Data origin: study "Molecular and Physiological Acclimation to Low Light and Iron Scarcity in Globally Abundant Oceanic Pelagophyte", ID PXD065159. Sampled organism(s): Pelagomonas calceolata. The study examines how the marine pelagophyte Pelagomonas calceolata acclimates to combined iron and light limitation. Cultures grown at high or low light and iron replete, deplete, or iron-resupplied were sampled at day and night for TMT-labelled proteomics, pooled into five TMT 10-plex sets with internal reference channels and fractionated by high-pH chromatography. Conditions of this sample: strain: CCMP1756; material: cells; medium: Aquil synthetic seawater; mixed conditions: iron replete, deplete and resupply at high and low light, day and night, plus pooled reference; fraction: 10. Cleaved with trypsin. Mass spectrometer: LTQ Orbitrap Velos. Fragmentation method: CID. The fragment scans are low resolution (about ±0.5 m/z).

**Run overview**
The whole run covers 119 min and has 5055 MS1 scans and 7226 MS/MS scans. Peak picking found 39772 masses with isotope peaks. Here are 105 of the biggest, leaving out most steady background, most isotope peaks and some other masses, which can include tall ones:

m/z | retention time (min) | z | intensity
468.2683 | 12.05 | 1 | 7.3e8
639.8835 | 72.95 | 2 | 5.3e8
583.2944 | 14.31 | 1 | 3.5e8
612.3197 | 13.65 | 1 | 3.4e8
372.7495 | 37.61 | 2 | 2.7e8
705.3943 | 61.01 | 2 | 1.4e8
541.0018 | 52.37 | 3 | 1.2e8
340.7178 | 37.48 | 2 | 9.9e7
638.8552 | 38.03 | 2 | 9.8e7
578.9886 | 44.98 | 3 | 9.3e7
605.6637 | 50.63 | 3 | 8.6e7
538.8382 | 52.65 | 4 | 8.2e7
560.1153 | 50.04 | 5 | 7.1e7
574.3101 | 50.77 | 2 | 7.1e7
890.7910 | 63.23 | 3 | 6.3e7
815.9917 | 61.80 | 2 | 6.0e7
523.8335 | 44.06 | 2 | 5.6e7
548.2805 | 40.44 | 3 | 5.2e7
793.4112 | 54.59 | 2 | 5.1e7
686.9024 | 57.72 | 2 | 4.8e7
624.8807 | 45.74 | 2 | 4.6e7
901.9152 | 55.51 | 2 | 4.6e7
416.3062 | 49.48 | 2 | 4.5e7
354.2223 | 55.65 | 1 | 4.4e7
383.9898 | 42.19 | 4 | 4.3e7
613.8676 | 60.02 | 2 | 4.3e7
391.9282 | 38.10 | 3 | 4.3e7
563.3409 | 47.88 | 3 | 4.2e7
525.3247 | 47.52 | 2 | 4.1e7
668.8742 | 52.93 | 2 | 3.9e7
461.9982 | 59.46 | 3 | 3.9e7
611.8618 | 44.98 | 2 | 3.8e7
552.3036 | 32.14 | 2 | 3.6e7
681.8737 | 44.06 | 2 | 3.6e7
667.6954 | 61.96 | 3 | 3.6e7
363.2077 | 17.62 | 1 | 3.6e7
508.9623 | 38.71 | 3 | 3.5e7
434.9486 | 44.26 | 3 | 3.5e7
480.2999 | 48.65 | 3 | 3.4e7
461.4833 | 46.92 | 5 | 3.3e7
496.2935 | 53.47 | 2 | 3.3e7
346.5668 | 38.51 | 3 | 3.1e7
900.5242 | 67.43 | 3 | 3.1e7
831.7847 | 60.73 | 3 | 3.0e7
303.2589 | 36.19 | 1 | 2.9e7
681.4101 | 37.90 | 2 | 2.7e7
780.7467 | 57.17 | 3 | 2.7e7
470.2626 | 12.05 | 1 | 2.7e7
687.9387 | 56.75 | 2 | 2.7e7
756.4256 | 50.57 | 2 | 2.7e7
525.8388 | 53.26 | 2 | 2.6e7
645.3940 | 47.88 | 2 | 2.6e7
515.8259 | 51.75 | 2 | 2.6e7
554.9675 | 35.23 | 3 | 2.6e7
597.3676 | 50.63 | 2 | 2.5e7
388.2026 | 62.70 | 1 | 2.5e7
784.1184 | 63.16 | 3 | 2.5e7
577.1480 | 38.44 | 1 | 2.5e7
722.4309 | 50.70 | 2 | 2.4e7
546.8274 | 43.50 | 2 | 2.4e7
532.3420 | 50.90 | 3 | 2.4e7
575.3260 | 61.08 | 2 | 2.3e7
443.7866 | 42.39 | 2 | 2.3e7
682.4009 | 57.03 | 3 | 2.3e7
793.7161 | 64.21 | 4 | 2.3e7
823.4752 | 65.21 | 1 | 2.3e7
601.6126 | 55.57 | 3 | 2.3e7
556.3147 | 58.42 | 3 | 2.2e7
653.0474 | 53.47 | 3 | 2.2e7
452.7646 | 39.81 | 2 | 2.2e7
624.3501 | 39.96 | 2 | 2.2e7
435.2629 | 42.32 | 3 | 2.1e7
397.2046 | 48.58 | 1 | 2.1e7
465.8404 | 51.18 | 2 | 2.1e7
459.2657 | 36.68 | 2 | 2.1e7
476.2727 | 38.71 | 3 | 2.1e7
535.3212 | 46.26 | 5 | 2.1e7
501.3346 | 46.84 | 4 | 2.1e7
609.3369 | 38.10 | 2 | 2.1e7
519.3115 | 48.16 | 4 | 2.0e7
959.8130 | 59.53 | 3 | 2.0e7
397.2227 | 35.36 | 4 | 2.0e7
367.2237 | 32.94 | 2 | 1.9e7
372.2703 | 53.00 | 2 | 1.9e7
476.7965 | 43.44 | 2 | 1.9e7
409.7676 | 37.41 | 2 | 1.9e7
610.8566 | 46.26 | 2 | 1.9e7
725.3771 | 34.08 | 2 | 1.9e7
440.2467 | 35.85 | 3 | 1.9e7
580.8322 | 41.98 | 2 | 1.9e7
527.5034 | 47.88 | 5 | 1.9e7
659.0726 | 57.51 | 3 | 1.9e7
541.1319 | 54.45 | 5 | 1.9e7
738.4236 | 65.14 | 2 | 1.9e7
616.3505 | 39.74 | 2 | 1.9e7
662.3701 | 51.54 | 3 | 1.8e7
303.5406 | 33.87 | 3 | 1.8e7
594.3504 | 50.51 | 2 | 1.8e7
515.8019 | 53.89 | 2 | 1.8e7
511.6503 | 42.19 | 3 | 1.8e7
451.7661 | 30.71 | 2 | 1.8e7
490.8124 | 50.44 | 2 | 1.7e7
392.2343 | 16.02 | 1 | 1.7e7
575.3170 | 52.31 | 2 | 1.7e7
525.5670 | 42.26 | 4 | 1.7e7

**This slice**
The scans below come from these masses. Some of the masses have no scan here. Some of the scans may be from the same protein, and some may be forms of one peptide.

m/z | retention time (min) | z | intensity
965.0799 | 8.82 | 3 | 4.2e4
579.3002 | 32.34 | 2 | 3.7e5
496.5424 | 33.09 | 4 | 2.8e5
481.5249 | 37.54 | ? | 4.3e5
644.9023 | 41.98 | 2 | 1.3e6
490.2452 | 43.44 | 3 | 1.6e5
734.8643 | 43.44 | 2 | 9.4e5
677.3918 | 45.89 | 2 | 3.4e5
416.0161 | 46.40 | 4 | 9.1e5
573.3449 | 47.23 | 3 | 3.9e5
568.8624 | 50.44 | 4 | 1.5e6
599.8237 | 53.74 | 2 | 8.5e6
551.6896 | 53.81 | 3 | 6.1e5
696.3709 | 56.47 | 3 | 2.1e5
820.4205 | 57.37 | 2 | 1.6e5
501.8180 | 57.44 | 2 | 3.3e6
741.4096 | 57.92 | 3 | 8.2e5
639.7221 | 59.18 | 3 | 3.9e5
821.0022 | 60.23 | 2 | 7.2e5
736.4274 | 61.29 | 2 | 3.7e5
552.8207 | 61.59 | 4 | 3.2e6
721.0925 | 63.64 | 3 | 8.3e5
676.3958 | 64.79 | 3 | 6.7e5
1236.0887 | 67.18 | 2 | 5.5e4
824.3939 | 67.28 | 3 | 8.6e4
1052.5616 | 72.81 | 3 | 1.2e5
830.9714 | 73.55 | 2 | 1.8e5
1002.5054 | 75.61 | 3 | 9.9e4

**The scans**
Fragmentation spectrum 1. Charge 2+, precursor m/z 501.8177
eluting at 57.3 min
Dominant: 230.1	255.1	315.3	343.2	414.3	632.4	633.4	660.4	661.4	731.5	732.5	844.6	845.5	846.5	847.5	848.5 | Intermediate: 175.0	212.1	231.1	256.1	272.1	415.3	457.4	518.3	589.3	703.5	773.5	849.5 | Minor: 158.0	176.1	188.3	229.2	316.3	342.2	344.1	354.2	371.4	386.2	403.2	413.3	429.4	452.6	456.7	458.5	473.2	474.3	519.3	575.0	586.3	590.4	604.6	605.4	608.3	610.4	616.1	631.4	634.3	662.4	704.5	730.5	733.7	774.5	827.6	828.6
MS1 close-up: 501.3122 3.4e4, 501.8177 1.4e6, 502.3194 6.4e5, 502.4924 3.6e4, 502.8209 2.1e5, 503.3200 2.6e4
Assignment: (tmt)-IAAFVPR (confidence 0.99)
Explained peaks:
  175.0 y1
  272.1 y2
  371.4 y3
  518.3 y4
  589.3 y5
  660.4 y6
  343.2 b1
  414.3 b2
  632.4 b4
  731.5 b5
  828.6 b6
  158.0 y1-NH3
  354.2 y3-NH3
  315.3 a1
  457.4 a3
  703.5 a5
  415.3 b2 isotope
  519.3 y4 isotope
  590.4 y5 isotope
  633.4 b4 isotope
  661.4 y6 isotope
  732.5 b5 isotope

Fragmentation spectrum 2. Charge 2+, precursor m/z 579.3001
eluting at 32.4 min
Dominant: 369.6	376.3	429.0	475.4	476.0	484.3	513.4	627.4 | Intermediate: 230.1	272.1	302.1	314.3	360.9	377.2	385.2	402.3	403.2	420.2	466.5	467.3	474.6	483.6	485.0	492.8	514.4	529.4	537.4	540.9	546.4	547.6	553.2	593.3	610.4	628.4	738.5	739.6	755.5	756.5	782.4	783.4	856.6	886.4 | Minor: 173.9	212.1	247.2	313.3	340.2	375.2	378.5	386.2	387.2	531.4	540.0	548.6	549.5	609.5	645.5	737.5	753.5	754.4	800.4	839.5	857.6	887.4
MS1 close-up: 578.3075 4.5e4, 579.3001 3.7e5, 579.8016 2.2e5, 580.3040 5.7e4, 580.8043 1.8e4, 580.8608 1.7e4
Assignment: (ac)-MQTQNHK(tmt) (confidence 0.99)
Explained peaks:
  376.3 y1
  513.4 y2
  627.4 y3
  755.5 y4
  378.5 y4^2+
  856.6 y5
  429.0 y5^2+
  492.8 y6^2+
  302.1 b2
  403.2 b3
  531.4 b4
  782.4 b6
  609.5 y3-H2O
  610.4 y3-NH3
  738.5 y4-NH3
  839.5 y5-NH3
  385.2 b3-H2O
  375.2 a3
  754.4 a6
  377.2 y1 isotope
  514.4 y2 isotope
  628.4 y3 isotope
  739.6 y4-NH3 isotope
  756.5 y4 isotope
  783.4 b6 isotope
  857.6 y5 isotope

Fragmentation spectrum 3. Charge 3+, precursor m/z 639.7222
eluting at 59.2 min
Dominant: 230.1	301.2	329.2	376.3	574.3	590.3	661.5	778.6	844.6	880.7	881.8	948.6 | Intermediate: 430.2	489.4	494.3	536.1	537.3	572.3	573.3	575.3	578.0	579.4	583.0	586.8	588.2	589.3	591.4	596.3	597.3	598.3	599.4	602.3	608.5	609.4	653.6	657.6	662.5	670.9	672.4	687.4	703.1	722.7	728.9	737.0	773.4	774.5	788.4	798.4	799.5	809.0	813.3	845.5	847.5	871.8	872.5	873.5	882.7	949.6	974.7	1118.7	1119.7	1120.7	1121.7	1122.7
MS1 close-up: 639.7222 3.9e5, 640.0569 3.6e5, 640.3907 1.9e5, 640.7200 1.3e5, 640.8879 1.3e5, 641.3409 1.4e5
Assignment: (tmt)-ASSVAQAVTVLK(tmt)ER (confidence 0.99)
Explained peaks:
  661.5 y3
  774.5 y4
  974.7 y6
  537.3 y7^2+
  573.3 y8^2+
  672.4 y10^2+
  809.0 y13^2+
  301.2 b1
  574.3 b4
  773.4 b6
  844.6 b7
  572.3 b10^2+
  575.3 b4 isotope
  845.5 b7 isotope

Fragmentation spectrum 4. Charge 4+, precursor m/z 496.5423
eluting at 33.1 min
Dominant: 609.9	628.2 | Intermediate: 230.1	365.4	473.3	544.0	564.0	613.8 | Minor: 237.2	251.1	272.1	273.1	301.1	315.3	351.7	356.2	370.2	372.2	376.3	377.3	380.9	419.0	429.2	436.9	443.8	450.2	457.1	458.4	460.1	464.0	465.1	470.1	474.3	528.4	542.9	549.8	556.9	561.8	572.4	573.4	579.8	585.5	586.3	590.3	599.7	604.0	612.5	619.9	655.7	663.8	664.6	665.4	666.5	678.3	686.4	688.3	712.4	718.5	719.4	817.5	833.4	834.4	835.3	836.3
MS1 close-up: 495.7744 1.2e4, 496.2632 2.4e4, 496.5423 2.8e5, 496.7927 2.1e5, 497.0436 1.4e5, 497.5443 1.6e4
Assignment: (tmt)-AAGGSRPASAAVERPK(tmt) (confidence 0.99)
Explained peaks:
  376.3 y1
  473.3 y2
  544.0 y8^2+
  579.8 y9^2+
  628.2 y10^2+
  372.2 b2
  573.4 b5
  365.4 b6^2+
  564.0 b11^2+
  613.8 b12^2+
  678.3 b13^2+
  465.1 y6^2+ or y11-H2O^3+
  377.3 y1 isotope
  474.3 y2 isotope

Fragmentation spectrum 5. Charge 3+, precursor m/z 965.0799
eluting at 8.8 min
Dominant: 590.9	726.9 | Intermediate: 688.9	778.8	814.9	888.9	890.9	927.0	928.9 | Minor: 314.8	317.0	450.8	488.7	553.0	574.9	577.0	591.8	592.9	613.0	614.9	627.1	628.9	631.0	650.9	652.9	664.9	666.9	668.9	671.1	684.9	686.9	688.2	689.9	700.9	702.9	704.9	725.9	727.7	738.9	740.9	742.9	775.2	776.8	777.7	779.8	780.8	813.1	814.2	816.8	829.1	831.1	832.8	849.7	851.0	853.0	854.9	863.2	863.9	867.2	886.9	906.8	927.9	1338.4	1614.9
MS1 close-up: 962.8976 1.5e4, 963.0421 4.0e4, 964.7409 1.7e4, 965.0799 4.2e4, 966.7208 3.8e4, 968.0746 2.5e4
Assignment: no peptide assigned

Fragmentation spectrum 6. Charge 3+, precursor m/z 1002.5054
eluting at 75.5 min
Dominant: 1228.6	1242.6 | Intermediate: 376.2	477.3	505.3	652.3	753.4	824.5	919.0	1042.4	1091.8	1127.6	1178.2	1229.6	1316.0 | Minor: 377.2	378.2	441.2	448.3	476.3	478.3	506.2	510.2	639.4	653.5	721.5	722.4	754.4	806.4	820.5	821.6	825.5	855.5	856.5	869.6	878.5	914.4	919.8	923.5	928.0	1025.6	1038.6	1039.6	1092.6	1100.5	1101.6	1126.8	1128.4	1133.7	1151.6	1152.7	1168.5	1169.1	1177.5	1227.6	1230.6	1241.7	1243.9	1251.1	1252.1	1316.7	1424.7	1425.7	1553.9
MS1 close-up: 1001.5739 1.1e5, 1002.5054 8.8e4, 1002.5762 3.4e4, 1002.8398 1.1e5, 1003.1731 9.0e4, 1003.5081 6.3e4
Assignment: (tmt)-FYVDC(cam)WQPVEDSVLDVATFEK(tmt) (confidence 0.99)
Explained peaks:
  376.2 y1
  505.3 y2
  652.3 y3
  753.4 y4
  824.5 y5
  923.5 y6
  1038.6 y7
  1151.6 y8
  639.4 b3
  914.4 b5
  1100.5 b6
  1228.6 b7
  1424.7 b9
  878.5 b12^2+
  928.0 b13^2+
  1042.4 b15^2+
  1091.8 b16^2+
  1177.5 b18^2+
  1251.1 b19^2+
  1316.0 b20^2+
  806.4 y5-H2O
  1133.7 y8-H2O
  919.0 b13-H2O^2+
  1126.8 y17^2+ or b17^2+
  506.2 y2 isotope
  653.5 y3 isotope
  825.5 y5 isotope
  1039.6 y7 isotope
  1101.6 b6 isotope
  1152.7 y8 isotope
  1229.6 b7 isotope
  1425.7 b9 isotope

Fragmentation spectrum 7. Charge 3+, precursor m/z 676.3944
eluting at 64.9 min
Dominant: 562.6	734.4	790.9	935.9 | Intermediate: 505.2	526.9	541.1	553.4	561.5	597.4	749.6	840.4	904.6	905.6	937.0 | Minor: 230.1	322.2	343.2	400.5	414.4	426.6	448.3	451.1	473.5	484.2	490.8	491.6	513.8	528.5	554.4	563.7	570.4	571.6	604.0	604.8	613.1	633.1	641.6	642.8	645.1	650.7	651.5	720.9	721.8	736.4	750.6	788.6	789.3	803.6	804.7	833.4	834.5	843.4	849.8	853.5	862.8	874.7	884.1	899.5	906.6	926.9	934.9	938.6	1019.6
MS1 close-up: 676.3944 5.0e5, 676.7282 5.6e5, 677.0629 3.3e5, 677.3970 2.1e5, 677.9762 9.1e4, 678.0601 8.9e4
Assignment: (tmt)-LARPVLEDTELLVSSR (confidence 0.99)
Explained peaks:
  448.3 y4
  561.5 y5
  803.6 y7
  904.6 y8
  1019.6 y9
  843.4 y15^2+
  343.2 b1
  414.4 b2
  570.4 b3
  505.2 b7^2+
  613.1 b9^2+
  734.4 b11^2+
  790.9 b12^2+
  840.4 b13^2+
  749.6 b5-NH3
  553.4 b3-NH3 or b8-H2O^2+
  562.6 b8^2+ or y15^3+
  750.6 b5-NH3 isotope
  905.6 y8 isotope

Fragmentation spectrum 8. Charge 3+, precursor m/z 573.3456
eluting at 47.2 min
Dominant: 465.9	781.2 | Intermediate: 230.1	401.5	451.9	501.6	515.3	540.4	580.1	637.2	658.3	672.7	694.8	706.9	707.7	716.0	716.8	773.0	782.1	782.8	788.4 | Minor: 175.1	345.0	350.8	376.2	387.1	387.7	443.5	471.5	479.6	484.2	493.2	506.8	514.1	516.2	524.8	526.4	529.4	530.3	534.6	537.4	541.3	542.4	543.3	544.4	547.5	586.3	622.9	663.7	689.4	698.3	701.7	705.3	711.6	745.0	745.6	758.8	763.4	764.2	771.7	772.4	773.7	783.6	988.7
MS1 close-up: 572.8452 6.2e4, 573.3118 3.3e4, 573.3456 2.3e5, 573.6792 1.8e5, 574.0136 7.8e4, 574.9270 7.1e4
Assignment: (tmt)-TK(tmt)LEVENASLR (confidence 0.99)
Explained peaks:
  175.1 y1
  689.4 y6
  788.4 y7
  694.8 y10^2+
  401.5 b3^2+
  465.9 b4^2+
  515.3 b5^2+
  580.1 b6^2+
  637.2 b7^2+
  672.7 b8^2+
  716.0 b9^2+
  772.4 b10^2+
  543.3 y5-NH3
  706.9 b9-H2O^2+
  773.7 a3
  345.0 b2^2+ or y6^2+

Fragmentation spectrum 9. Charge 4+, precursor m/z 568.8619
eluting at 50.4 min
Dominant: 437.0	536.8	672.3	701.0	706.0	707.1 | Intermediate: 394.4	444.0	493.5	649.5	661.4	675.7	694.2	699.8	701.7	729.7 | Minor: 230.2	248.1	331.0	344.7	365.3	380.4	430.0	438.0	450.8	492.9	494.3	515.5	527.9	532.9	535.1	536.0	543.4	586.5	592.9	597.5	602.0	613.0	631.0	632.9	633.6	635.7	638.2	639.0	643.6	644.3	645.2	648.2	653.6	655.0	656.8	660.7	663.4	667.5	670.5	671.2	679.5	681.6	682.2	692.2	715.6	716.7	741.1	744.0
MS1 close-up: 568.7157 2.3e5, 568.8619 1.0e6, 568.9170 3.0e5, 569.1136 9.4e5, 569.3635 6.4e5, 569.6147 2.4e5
Assignment: (tmt)-TK(tmt)VVVQATDGVIAK(tmt)R (confidence 0.99)
Explained peaks:
  437.0 y6^2+
  694.2 y11^2+
  394.4 b3^2+
  444.0 b4^2+
  493.5 b5^2+
  701.0 b9^2+
  729.7 b10^2+

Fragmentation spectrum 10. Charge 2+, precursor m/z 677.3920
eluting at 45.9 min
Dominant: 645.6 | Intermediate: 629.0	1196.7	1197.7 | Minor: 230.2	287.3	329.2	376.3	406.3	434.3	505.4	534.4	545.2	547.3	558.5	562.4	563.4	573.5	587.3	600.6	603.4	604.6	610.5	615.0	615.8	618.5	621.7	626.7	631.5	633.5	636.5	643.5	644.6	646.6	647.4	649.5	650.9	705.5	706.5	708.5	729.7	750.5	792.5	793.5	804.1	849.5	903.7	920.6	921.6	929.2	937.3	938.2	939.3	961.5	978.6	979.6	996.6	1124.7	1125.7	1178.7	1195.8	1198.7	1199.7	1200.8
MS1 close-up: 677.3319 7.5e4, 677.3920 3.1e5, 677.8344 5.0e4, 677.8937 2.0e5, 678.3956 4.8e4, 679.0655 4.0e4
Assignment: (tmt)-GFQSTVEK(tmt) (confidence 0.99)
Explained peaks:
  376.3 y1
  505.4 y2
  604.6 y3
  705.5 y4
  792.5 y5
  287.3 b1
  434.3 b2
  562.4 b3
  649.5 b4
  750.5 b5
  849.5 b6
  978.6 b7
  961.5 b7-NH3
  406.3 a2
  706.5 y4 isotope
  793.5 y5 isotope
  979.6 b7 isotope

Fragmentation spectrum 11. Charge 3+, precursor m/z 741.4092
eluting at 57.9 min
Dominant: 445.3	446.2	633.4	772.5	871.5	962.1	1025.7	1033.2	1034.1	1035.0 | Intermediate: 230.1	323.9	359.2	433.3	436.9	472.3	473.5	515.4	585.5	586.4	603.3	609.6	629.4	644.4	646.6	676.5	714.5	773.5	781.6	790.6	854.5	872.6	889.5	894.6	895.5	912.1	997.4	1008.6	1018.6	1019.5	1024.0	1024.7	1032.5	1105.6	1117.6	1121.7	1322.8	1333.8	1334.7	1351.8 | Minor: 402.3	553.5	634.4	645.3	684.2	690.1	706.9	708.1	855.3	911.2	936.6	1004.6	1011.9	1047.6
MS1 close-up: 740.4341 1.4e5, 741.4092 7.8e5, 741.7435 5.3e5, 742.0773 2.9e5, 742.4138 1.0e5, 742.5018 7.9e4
Assignment: (tmt)-ATLEQVFVTDNENK(tmt)R (confidence 0.99)
Explained peaks:
  646.6 y3
  323.9 y3^2+
  889.5 y5
  445.3 y5^2+
  1004.6 y6
  1105.6 y7
  553.5 y7^2+
  1351.8 y9
  676.5 y9^2+
  911.2 y13^2+
  402.3 b2
  515.4 b3
  644.4 b4
  772.5 b5
  871.5 b6
  1018.6 b7
  1117.6 b8
  1333.8 b10
  1024.7 b14^2+
  629.4 y3-NH3
  854.5 y12^2+ or b6-NH3
  645.3 b4 isotope
  773.5 b5 isotope
  872.6 b6 isotope
  1019.5 b7 isotope
  1334.7 b10 isotope

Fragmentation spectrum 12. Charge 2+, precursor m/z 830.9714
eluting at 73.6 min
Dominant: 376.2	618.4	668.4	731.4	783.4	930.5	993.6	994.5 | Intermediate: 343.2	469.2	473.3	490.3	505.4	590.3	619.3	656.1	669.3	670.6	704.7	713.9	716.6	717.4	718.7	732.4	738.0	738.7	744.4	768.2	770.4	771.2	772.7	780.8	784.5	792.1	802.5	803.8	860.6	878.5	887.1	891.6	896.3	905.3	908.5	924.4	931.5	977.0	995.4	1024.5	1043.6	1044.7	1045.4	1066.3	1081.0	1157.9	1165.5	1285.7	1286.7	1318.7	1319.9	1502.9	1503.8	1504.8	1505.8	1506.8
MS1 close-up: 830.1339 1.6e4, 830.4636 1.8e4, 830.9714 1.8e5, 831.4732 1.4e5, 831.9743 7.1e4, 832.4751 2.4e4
Assignment: (tmt)-LFQLFDYEK(tmt) (confidence 0.99)
Explained peaks:
  376.2 y1
  505.4 y2
  668.4 y3
  783.4 y4
  930.5 y5
  1043.6 y6
  1318.7 y8
  343.2 b1
  490.3 b2
  618.4 b3
  731.4 b4
  878.5 b5
  993.6 b6
  1285.7 b8
  860.6 b5-H2O
  590.3 a3
  619.3 b3 isotope
  669.3 y3 isotope
  732.4 b4 isotope
  784.5 y4 isotope
  994.5 b6 isotope
  1044.7 y6 isotope
  1286.7 b8 isotope
  1319.9 y8 isotope

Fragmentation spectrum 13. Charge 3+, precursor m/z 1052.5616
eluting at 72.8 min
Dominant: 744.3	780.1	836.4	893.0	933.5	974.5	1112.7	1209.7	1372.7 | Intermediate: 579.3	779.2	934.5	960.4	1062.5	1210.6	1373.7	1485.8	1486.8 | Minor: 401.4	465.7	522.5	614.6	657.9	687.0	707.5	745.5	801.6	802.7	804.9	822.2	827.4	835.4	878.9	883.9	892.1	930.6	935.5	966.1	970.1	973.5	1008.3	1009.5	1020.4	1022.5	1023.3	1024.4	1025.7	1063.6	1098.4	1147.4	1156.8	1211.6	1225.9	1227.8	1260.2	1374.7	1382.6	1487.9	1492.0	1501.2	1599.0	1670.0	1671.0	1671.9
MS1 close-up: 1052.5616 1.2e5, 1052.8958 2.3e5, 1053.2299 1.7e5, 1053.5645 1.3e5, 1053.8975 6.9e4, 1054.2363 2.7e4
Assignment: (tmt)-VK(tmt)DELIASGDALLYFEPESQVMSR (confidence 0.99)
Explained peaks:
  707.5 y6
  836.4 y7
  933.5 y8
  1062.5 y9
  1209.7 y10
  1372.7 y11
  1485.8 y12
  1670.0 y14
  835.4 y14^2+
  893.0 y15^2+
  801.6 b3
  401.4 b3^2+
  930.6 b4
  522.5 b5^2+
  1156.8 b6
  579.3 b6^2+
  1227.8 b7
  744.3 b10^2+
  1671.0 b12
  974.5 b14^2+
  1025.7 b5-H2O
  934.5 y8 isotope
  1063.6 y9 isotope
  1210.6 y10 isotope
  1373.7 y11 isotope
  1671.9 b12 isotope

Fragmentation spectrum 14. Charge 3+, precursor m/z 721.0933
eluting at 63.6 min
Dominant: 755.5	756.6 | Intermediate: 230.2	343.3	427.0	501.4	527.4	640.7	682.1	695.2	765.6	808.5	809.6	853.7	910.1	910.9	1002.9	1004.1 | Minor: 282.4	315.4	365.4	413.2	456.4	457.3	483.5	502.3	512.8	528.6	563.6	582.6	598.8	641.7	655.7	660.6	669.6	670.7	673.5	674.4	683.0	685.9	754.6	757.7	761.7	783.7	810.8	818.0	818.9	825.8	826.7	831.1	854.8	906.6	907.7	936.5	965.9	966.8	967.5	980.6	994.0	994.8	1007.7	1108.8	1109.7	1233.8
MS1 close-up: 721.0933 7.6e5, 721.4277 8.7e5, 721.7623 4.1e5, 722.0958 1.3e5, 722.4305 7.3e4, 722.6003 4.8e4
Assignment: (tmt)-LLALDPLATAQPARPGTAR (confidence 0.99)
Explained peaks:
  501.4 y5
  512.8 y10^2+
  598.8 y12^2+
  818.0 y16^2+
  853.7 y17^2+
  910.1 y18^2+
  343.3 b1
  456.4 b2
  527.4 b3
  755.5 b5
  427.0 b6^2+
  831.1 b14^2+
  808.5 y8-NH3
  936.5 y9-NH3
  502.3 y5 isotope
  528.6 b3 isotope
  756.6 b5 isotope
  809.6 y8-NH3 isotope

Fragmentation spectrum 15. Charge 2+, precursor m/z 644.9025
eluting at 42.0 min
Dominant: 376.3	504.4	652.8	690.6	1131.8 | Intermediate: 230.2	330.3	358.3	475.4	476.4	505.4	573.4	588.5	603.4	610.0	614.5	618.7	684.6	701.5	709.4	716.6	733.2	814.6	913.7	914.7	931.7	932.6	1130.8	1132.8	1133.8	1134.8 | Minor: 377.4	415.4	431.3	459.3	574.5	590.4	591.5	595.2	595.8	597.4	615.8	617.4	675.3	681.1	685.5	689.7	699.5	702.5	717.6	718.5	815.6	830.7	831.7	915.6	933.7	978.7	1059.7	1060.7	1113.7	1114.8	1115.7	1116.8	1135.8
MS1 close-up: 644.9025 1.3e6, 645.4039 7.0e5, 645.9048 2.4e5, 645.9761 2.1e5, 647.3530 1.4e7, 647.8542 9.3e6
Assignment: (tmt)-QTNQLVK(tmt) (confidence 0.99)
Explained peaks:
  376.3 y1
  475.4 y2
  588.5 y3
  716.6 y4
  830.7 y5
  931.7 y6
  358.3 b1
  459.3 b2
  573.4 b3
  701.5 b4
  814.6 b5
  699.5 y4-NH3
  330.3 a1
  431.3 a2
  913.7 b6 or y6-H2O
  377.4 y1 isotope
  574.5 b3 isotope
  717.6 y4 isotope
  815.6 b5 isotope
  831.7 y5 isotope
  932.6 y6 isotope

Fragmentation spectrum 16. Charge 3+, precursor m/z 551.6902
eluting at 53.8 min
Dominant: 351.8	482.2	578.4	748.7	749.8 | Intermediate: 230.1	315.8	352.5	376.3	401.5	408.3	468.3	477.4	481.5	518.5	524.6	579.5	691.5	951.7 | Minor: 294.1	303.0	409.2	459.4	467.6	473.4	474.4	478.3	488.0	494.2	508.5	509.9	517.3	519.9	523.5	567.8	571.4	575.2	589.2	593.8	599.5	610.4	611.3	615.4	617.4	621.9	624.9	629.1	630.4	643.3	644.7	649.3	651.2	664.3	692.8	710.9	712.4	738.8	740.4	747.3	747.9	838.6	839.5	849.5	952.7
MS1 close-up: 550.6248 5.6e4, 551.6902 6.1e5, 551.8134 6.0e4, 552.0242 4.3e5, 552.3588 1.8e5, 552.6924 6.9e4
Assignment: (tmt)-K(tmt)DIFITTK(tmt) (confidence 0.99)
Explained peaks:
  376.3 y1
  477.4 y2
  578.4 y3
  691.5 y4
  838.6 y5
  951.7 y6
  351.8 b2^2+
  408.3 b3^2+
  482.2 b4^2+
  589.2 b6^2+
  459.4 y2-H2O
  478.3 y2 isotope
  579.5 y3 isotope
  839.5 y5 isotope
  952.7 y6 isotope

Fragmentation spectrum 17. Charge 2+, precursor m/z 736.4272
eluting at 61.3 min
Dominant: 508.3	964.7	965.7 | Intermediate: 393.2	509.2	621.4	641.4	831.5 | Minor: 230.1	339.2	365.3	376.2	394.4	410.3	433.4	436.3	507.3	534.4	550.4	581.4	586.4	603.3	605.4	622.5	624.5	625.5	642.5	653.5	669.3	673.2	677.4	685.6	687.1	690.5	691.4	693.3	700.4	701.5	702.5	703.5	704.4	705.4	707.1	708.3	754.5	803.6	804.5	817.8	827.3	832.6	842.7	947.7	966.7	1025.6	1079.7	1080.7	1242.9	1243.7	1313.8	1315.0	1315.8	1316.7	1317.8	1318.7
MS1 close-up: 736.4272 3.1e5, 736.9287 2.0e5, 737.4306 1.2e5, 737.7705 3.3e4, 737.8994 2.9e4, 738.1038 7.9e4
Assignment: (tmt)-YDPLIPIQAGR (confidence 0.55)
Explained peaks:
  641.4 y6
  754.5 y7
  964.7 y9
  1079.7 y10
  393.2 b1
  508.3 b2
  605.4 b3
  831.5 b5
  624.5 y6-NH3
  947.7 y9-NH3
  700.4 b4-H2O
  365.3 a1
  690.5 a4
  803.6 a5
  394.4 b1 isotope
  509.2 b2 isotope
  625.5 y6-NH3 isotope
  642.5 y6 isotope
  701.5 b4-H2O isotope
  832.6 b5 isotope
  965.7 y9 isotope
  1080.7 y10 isotope

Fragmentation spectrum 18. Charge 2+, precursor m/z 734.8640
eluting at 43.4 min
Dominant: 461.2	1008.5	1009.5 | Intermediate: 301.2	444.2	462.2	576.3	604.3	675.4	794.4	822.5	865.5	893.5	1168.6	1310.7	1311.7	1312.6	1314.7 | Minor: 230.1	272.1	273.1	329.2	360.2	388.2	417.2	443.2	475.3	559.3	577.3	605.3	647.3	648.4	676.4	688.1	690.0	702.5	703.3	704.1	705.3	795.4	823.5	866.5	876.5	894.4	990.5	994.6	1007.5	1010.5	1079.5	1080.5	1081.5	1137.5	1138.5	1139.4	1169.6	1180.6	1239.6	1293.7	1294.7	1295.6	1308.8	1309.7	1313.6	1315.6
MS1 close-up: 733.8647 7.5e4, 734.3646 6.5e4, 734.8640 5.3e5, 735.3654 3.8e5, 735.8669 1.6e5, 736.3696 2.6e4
Assignment: (tmt)-ASSEAFADATNR (confidence 0.99)
Explained peaks:
  461.2 y4
  576.3 y5
  794.4 y7
  865.5 y8
  994.6 y9
  1081.5 y10
  1168.6 y11
  301.2 b1
  388.2 b2
  475.3 b3
  604.3 b4
  675.4 b5
  822.5 b6
  893.5 b7
  1008.5 b8
  1079.5 b9
  1180.6 b10
  1294.7 b11
  443.2 y4-H2O
  444.2 y4-NH3
  559.3 y5-NH3
  990.5 b8-H2O
  462.2 y4 isotope
  577.3 y5 isotope
  605.3 b4 isotope
  676.4 b5 isotope
  795.4 y7 isotope
  823.5 b6 isotope
  866.5 y8 isotope
  894.4 b7 isotope
  1009.5 b8 isotope
  1080.5 b9 isotope
  1169.6 y11 isotope
  1295.6 b11 isotope

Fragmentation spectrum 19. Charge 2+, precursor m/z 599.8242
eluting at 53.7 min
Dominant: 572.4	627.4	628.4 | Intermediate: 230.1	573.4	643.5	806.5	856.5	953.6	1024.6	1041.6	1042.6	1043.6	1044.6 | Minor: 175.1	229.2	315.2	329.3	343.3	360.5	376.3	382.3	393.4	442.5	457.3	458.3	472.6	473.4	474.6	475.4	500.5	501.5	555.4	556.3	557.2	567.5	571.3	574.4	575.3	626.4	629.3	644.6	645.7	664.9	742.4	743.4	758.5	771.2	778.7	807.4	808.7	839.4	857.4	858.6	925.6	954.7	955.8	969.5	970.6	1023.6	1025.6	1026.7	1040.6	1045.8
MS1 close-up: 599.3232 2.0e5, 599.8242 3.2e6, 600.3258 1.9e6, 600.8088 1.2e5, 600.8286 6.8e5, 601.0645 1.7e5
Assignment: (tmt)-LNDAYFAR (confidence 0.99)
Explained peaks:
  175.1 y1
  393.4 y3
  627.4 y5
  742.4 y6
  856.5 y7
  343.3 b1
  457.3 b2
  572.4 b3
  643.5 b4
  806.5 b5
  953.6 b6
  1024.6 b7
  229.2 y2-NH3
  376.3 y3-NH3
  839.4 y7-NH3
  555.4 b3-NH3
  626.4 b4-NH3
  315.2 a1
  925.6 a6
  573.4 b3 isotope
  628.4 y5 isotope
  644.6 b4 isotope
  807.4 b5 isotope
  857.4 y7 isotope
  954.7 b6 isotope
  1025.6 b7 isotope

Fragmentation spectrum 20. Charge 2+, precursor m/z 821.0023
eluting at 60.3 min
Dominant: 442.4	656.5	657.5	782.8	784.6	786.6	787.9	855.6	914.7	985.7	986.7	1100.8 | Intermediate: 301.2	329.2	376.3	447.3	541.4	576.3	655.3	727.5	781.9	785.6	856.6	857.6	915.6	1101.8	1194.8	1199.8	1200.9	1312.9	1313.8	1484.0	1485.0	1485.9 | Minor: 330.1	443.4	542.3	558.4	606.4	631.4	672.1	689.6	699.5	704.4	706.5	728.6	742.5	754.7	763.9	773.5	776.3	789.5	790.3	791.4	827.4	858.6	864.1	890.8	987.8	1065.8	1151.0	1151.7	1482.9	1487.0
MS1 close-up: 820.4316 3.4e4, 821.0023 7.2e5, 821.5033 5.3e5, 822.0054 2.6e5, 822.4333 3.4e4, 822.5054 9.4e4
Assignment: (tmt)-VLVDAGAPLEAK(tmt) (confidence 0.99)
Explained peaks:
  376.3 y1
  447.3 y2
  689.6 y4
  786.6 y5
  857.6 y6
  914.7 y7
  985.7 y8
  1100.8 y9
  1199.8 y10
  1312.9 y11
  329.2 b1
  442.4 b2
  541.4 b3
  656.5 b4
  727.5 b5
  784.6 b6
  855.6 b7
  1065.8 b9
  1194.8 b10
  558.4 y3-H2O
  301.2 a1
  699.5 a5
  443.4 b2 isotope
  542.3 b3 isotope
  657.5 b4 isotope
  728.6 b5 isotope
  785.6 b6 isotope
  856.6 b7 isotope
  858.6 y6 isotope
  915.6 y7 isotope
  986.7 y8 isotope
  1101.8 y9 isotope
  1200.9 y10 isotope
  1313.8 y11 isotope

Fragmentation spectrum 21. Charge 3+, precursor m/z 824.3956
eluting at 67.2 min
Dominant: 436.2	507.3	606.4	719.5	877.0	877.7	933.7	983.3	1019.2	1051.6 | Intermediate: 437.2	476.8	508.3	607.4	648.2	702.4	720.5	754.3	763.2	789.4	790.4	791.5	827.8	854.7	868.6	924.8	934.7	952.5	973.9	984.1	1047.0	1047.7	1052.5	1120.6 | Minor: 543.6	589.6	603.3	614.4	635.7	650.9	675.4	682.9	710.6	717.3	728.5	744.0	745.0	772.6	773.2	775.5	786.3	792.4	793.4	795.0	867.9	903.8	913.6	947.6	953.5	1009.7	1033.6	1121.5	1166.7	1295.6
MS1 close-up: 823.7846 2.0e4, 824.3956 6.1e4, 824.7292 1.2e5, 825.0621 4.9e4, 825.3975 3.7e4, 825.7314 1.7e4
Assignment: (tmt)-DGC(cam)LNYVDENDEVLVAGFGR (confidence 0.99)
Explained peaks:
  436.2 y4
  507.3 y5
  606.4 y6
  719.5 y7
  947.6 y9
  675.4 b4
  789.4 b5
  952.5 b6
  476.8 b6^2+
  1051.6 b7
  1295.6 b9
  763.2 b11^2+
  877.0 b13^2+
  933.7 b14^2+
  983.3 b15^2+
  1047.0 b17^2+
  1120.6 b18^2+
  1033.6 b7-H2O
  867.9 b13-H2O^2+
  1009.7 b16-H2O^2+
  437.2 y4 isotope
  508.3 y5 isotope
  607.4 y6 isotope
  720.5 y7 isotope
  790.4 b5 isotope
  953.5 b6 isotope
  1052.5 b7 isotope

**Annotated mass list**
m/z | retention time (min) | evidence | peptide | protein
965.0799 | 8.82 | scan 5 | unknown | -
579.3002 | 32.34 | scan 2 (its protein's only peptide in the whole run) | (ac)-MQTQNHK(tmt) | Uncharacterized protein (A0A7S3ZLL7) (rests on one peptide)
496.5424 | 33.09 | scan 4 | (tmt)-AAGGSRPASAAVERPK(tmt) | GH29D-like beta-sandwich domain-containing protein (A0A8J2WY94)
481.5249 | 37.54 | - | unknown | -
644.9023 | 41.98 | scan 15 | (tmt)-QTNQLVK(tmt) | REM2- and Rab-like small GTPase 1 (A0A7S3ZYN0)
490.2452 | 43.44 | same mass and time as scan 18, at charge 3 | (tmt)-ASSEAFADATNR | REM2- and Rab-like small GTPase 1 (A0A7S3ZYN0)
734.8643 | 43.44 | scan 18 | (tmt)-ASSEAFADATNR | REM2- and Rab-like small GTPase 1 (A0A7S3ZYN0)
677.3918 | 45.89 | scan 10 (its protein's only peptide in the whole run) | (tmt)-GFQSTVEK(tmt) | Ion transport domain-containing protein (A0A7S4E7P6) (rests on one peptide)
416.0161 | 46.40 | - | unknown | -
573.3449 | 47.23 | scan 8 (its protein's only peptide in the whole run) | (tmt)-TK(tmt)LEVENASLR | WW domain-containing protein (A0A7S4A710) (rests on one peptide)
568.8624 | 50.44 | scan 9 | (tmt)-TK(tmt)VVVQATDGVIAK(tmt)R | Large ribosomal subunit protein eL22 (A0A8J2SX09)
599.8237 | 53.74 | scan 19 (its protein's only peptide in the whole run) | (tmt)-LNDAYFAR | 60S ribosomal protein L6 (A0A8J2S765) (rests on one peptide)
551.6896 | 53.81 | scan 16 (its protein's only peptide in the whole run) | (tmt)-K(tmt)DIFITTK(tmt) | NADP-dependent oxidoreductase domain-containing protein (A0A7S4ECS4) (rests on one peptide)
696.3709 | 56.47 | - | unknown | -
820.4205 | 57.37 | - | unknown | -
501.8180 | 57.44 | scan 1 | (tmt)-IAAFVPR | 40S ribosomal protein S23 (A0A8J2SZZ1)
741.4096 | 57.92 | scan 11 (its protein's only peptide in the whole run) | (tmt)-ATLEQVFVTDNENK(tmt)R | EF-hand domain-containing protein (A0A8J2WH68) (rests on one peptide)
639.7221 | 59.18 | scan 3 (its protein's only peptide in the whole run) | (tmt)-ASSVAQAVTVLK(tmt)ER | ATPase F1/V1/A1 complex alpha/beta subunit nucleotide-binding domain-containing protein (A0A7S3ZMG7) (rests on one peptide)
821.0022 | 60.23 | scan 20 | (tmt)-VLVDAGAPLEAK(tmt) | GH29D-like beta-sandwich domain-containing protein (A0A8J2WY94)
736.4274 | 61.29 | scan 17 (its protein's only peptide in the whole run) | (tmt)-YDPLIPIQAGR (uncertain) | AB hydrolase-1 domain-containing protein (A0A7S3ZPL1), if the peptide is right (rests on one peptide)
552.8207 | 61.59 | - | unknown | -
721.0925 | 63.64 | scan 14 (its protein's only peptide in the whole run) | (tmt)-LLALDPLATAQPARPGTAR | Myb-like domain-containing protein (A0A7S4A477) (rests on one peptide)
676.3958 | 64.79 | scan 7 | (tmt)-LARPVLEDTELLVSSR | REM2- and Rab-like small GTPase 1 (A0A7S3ZYN0)
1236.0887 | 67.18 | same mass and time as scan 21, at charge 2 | (tmt)-DGC(cam)LNYVDENDEVLVAGFGR | 40S ribosomal protein S23 (A0A8J2SZZ1)
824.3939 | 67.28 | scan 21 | (tmt)-DGC(cam)LNYVDENDEVLVAGFGR | 40S ribosomal protein S23 (A0A8J2SZZ1)
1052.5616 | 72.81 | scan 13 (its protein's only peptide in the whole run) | (tmt)-VK(tmt)DELIASGDALLYFEPESQVMSR | leucine--tRNA ligase (A0A7S3ZVS9) (rests on one peptide)
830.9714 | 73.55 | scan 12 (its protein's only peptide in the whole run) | (tmt)-LFQLFDYEK(tmt) | Calmodulin (A0A8J2S3Z5) (rests on one peptide)
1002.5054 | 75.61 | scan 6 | (tmt)-FYVDC(cam)WQPVEDSVLDVATFEK(tmt) | Large ribosomal subunit protein eL22 (A0A8J2SX09)

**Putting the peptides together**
- Scans 1 and 21: 2 peptides of 40S ribosomal protein S23 (PECAL_6P10070, A0A8J2SZZ1). These scans cover residues 82-108 of its 144 residues.
- Scans 4 and 20: 2 peptides of GH29D-like beta-sandwich domain-containing protein (PECAL_3P23760, A0A8J2WY94). These scans cover residues 151-166 and 539-550 of its 606 residues.
- Scans 6 and 9: 2 peptides of Large ribosomal subunit protein eL22 (PECAL_4P18120, A0A8J2SX09). These scans cover residues 33-53 and 79-93 of its 137 residues.
- Scans 7, 15 and 18: 3 peptides of REM2- and Rab-like small GTPase 1 (PCAL00307_LOCUS13755, A0A7S3ZYN0). These scans cover residues 215-221, 233-244 and 314-329 of its 351 residues.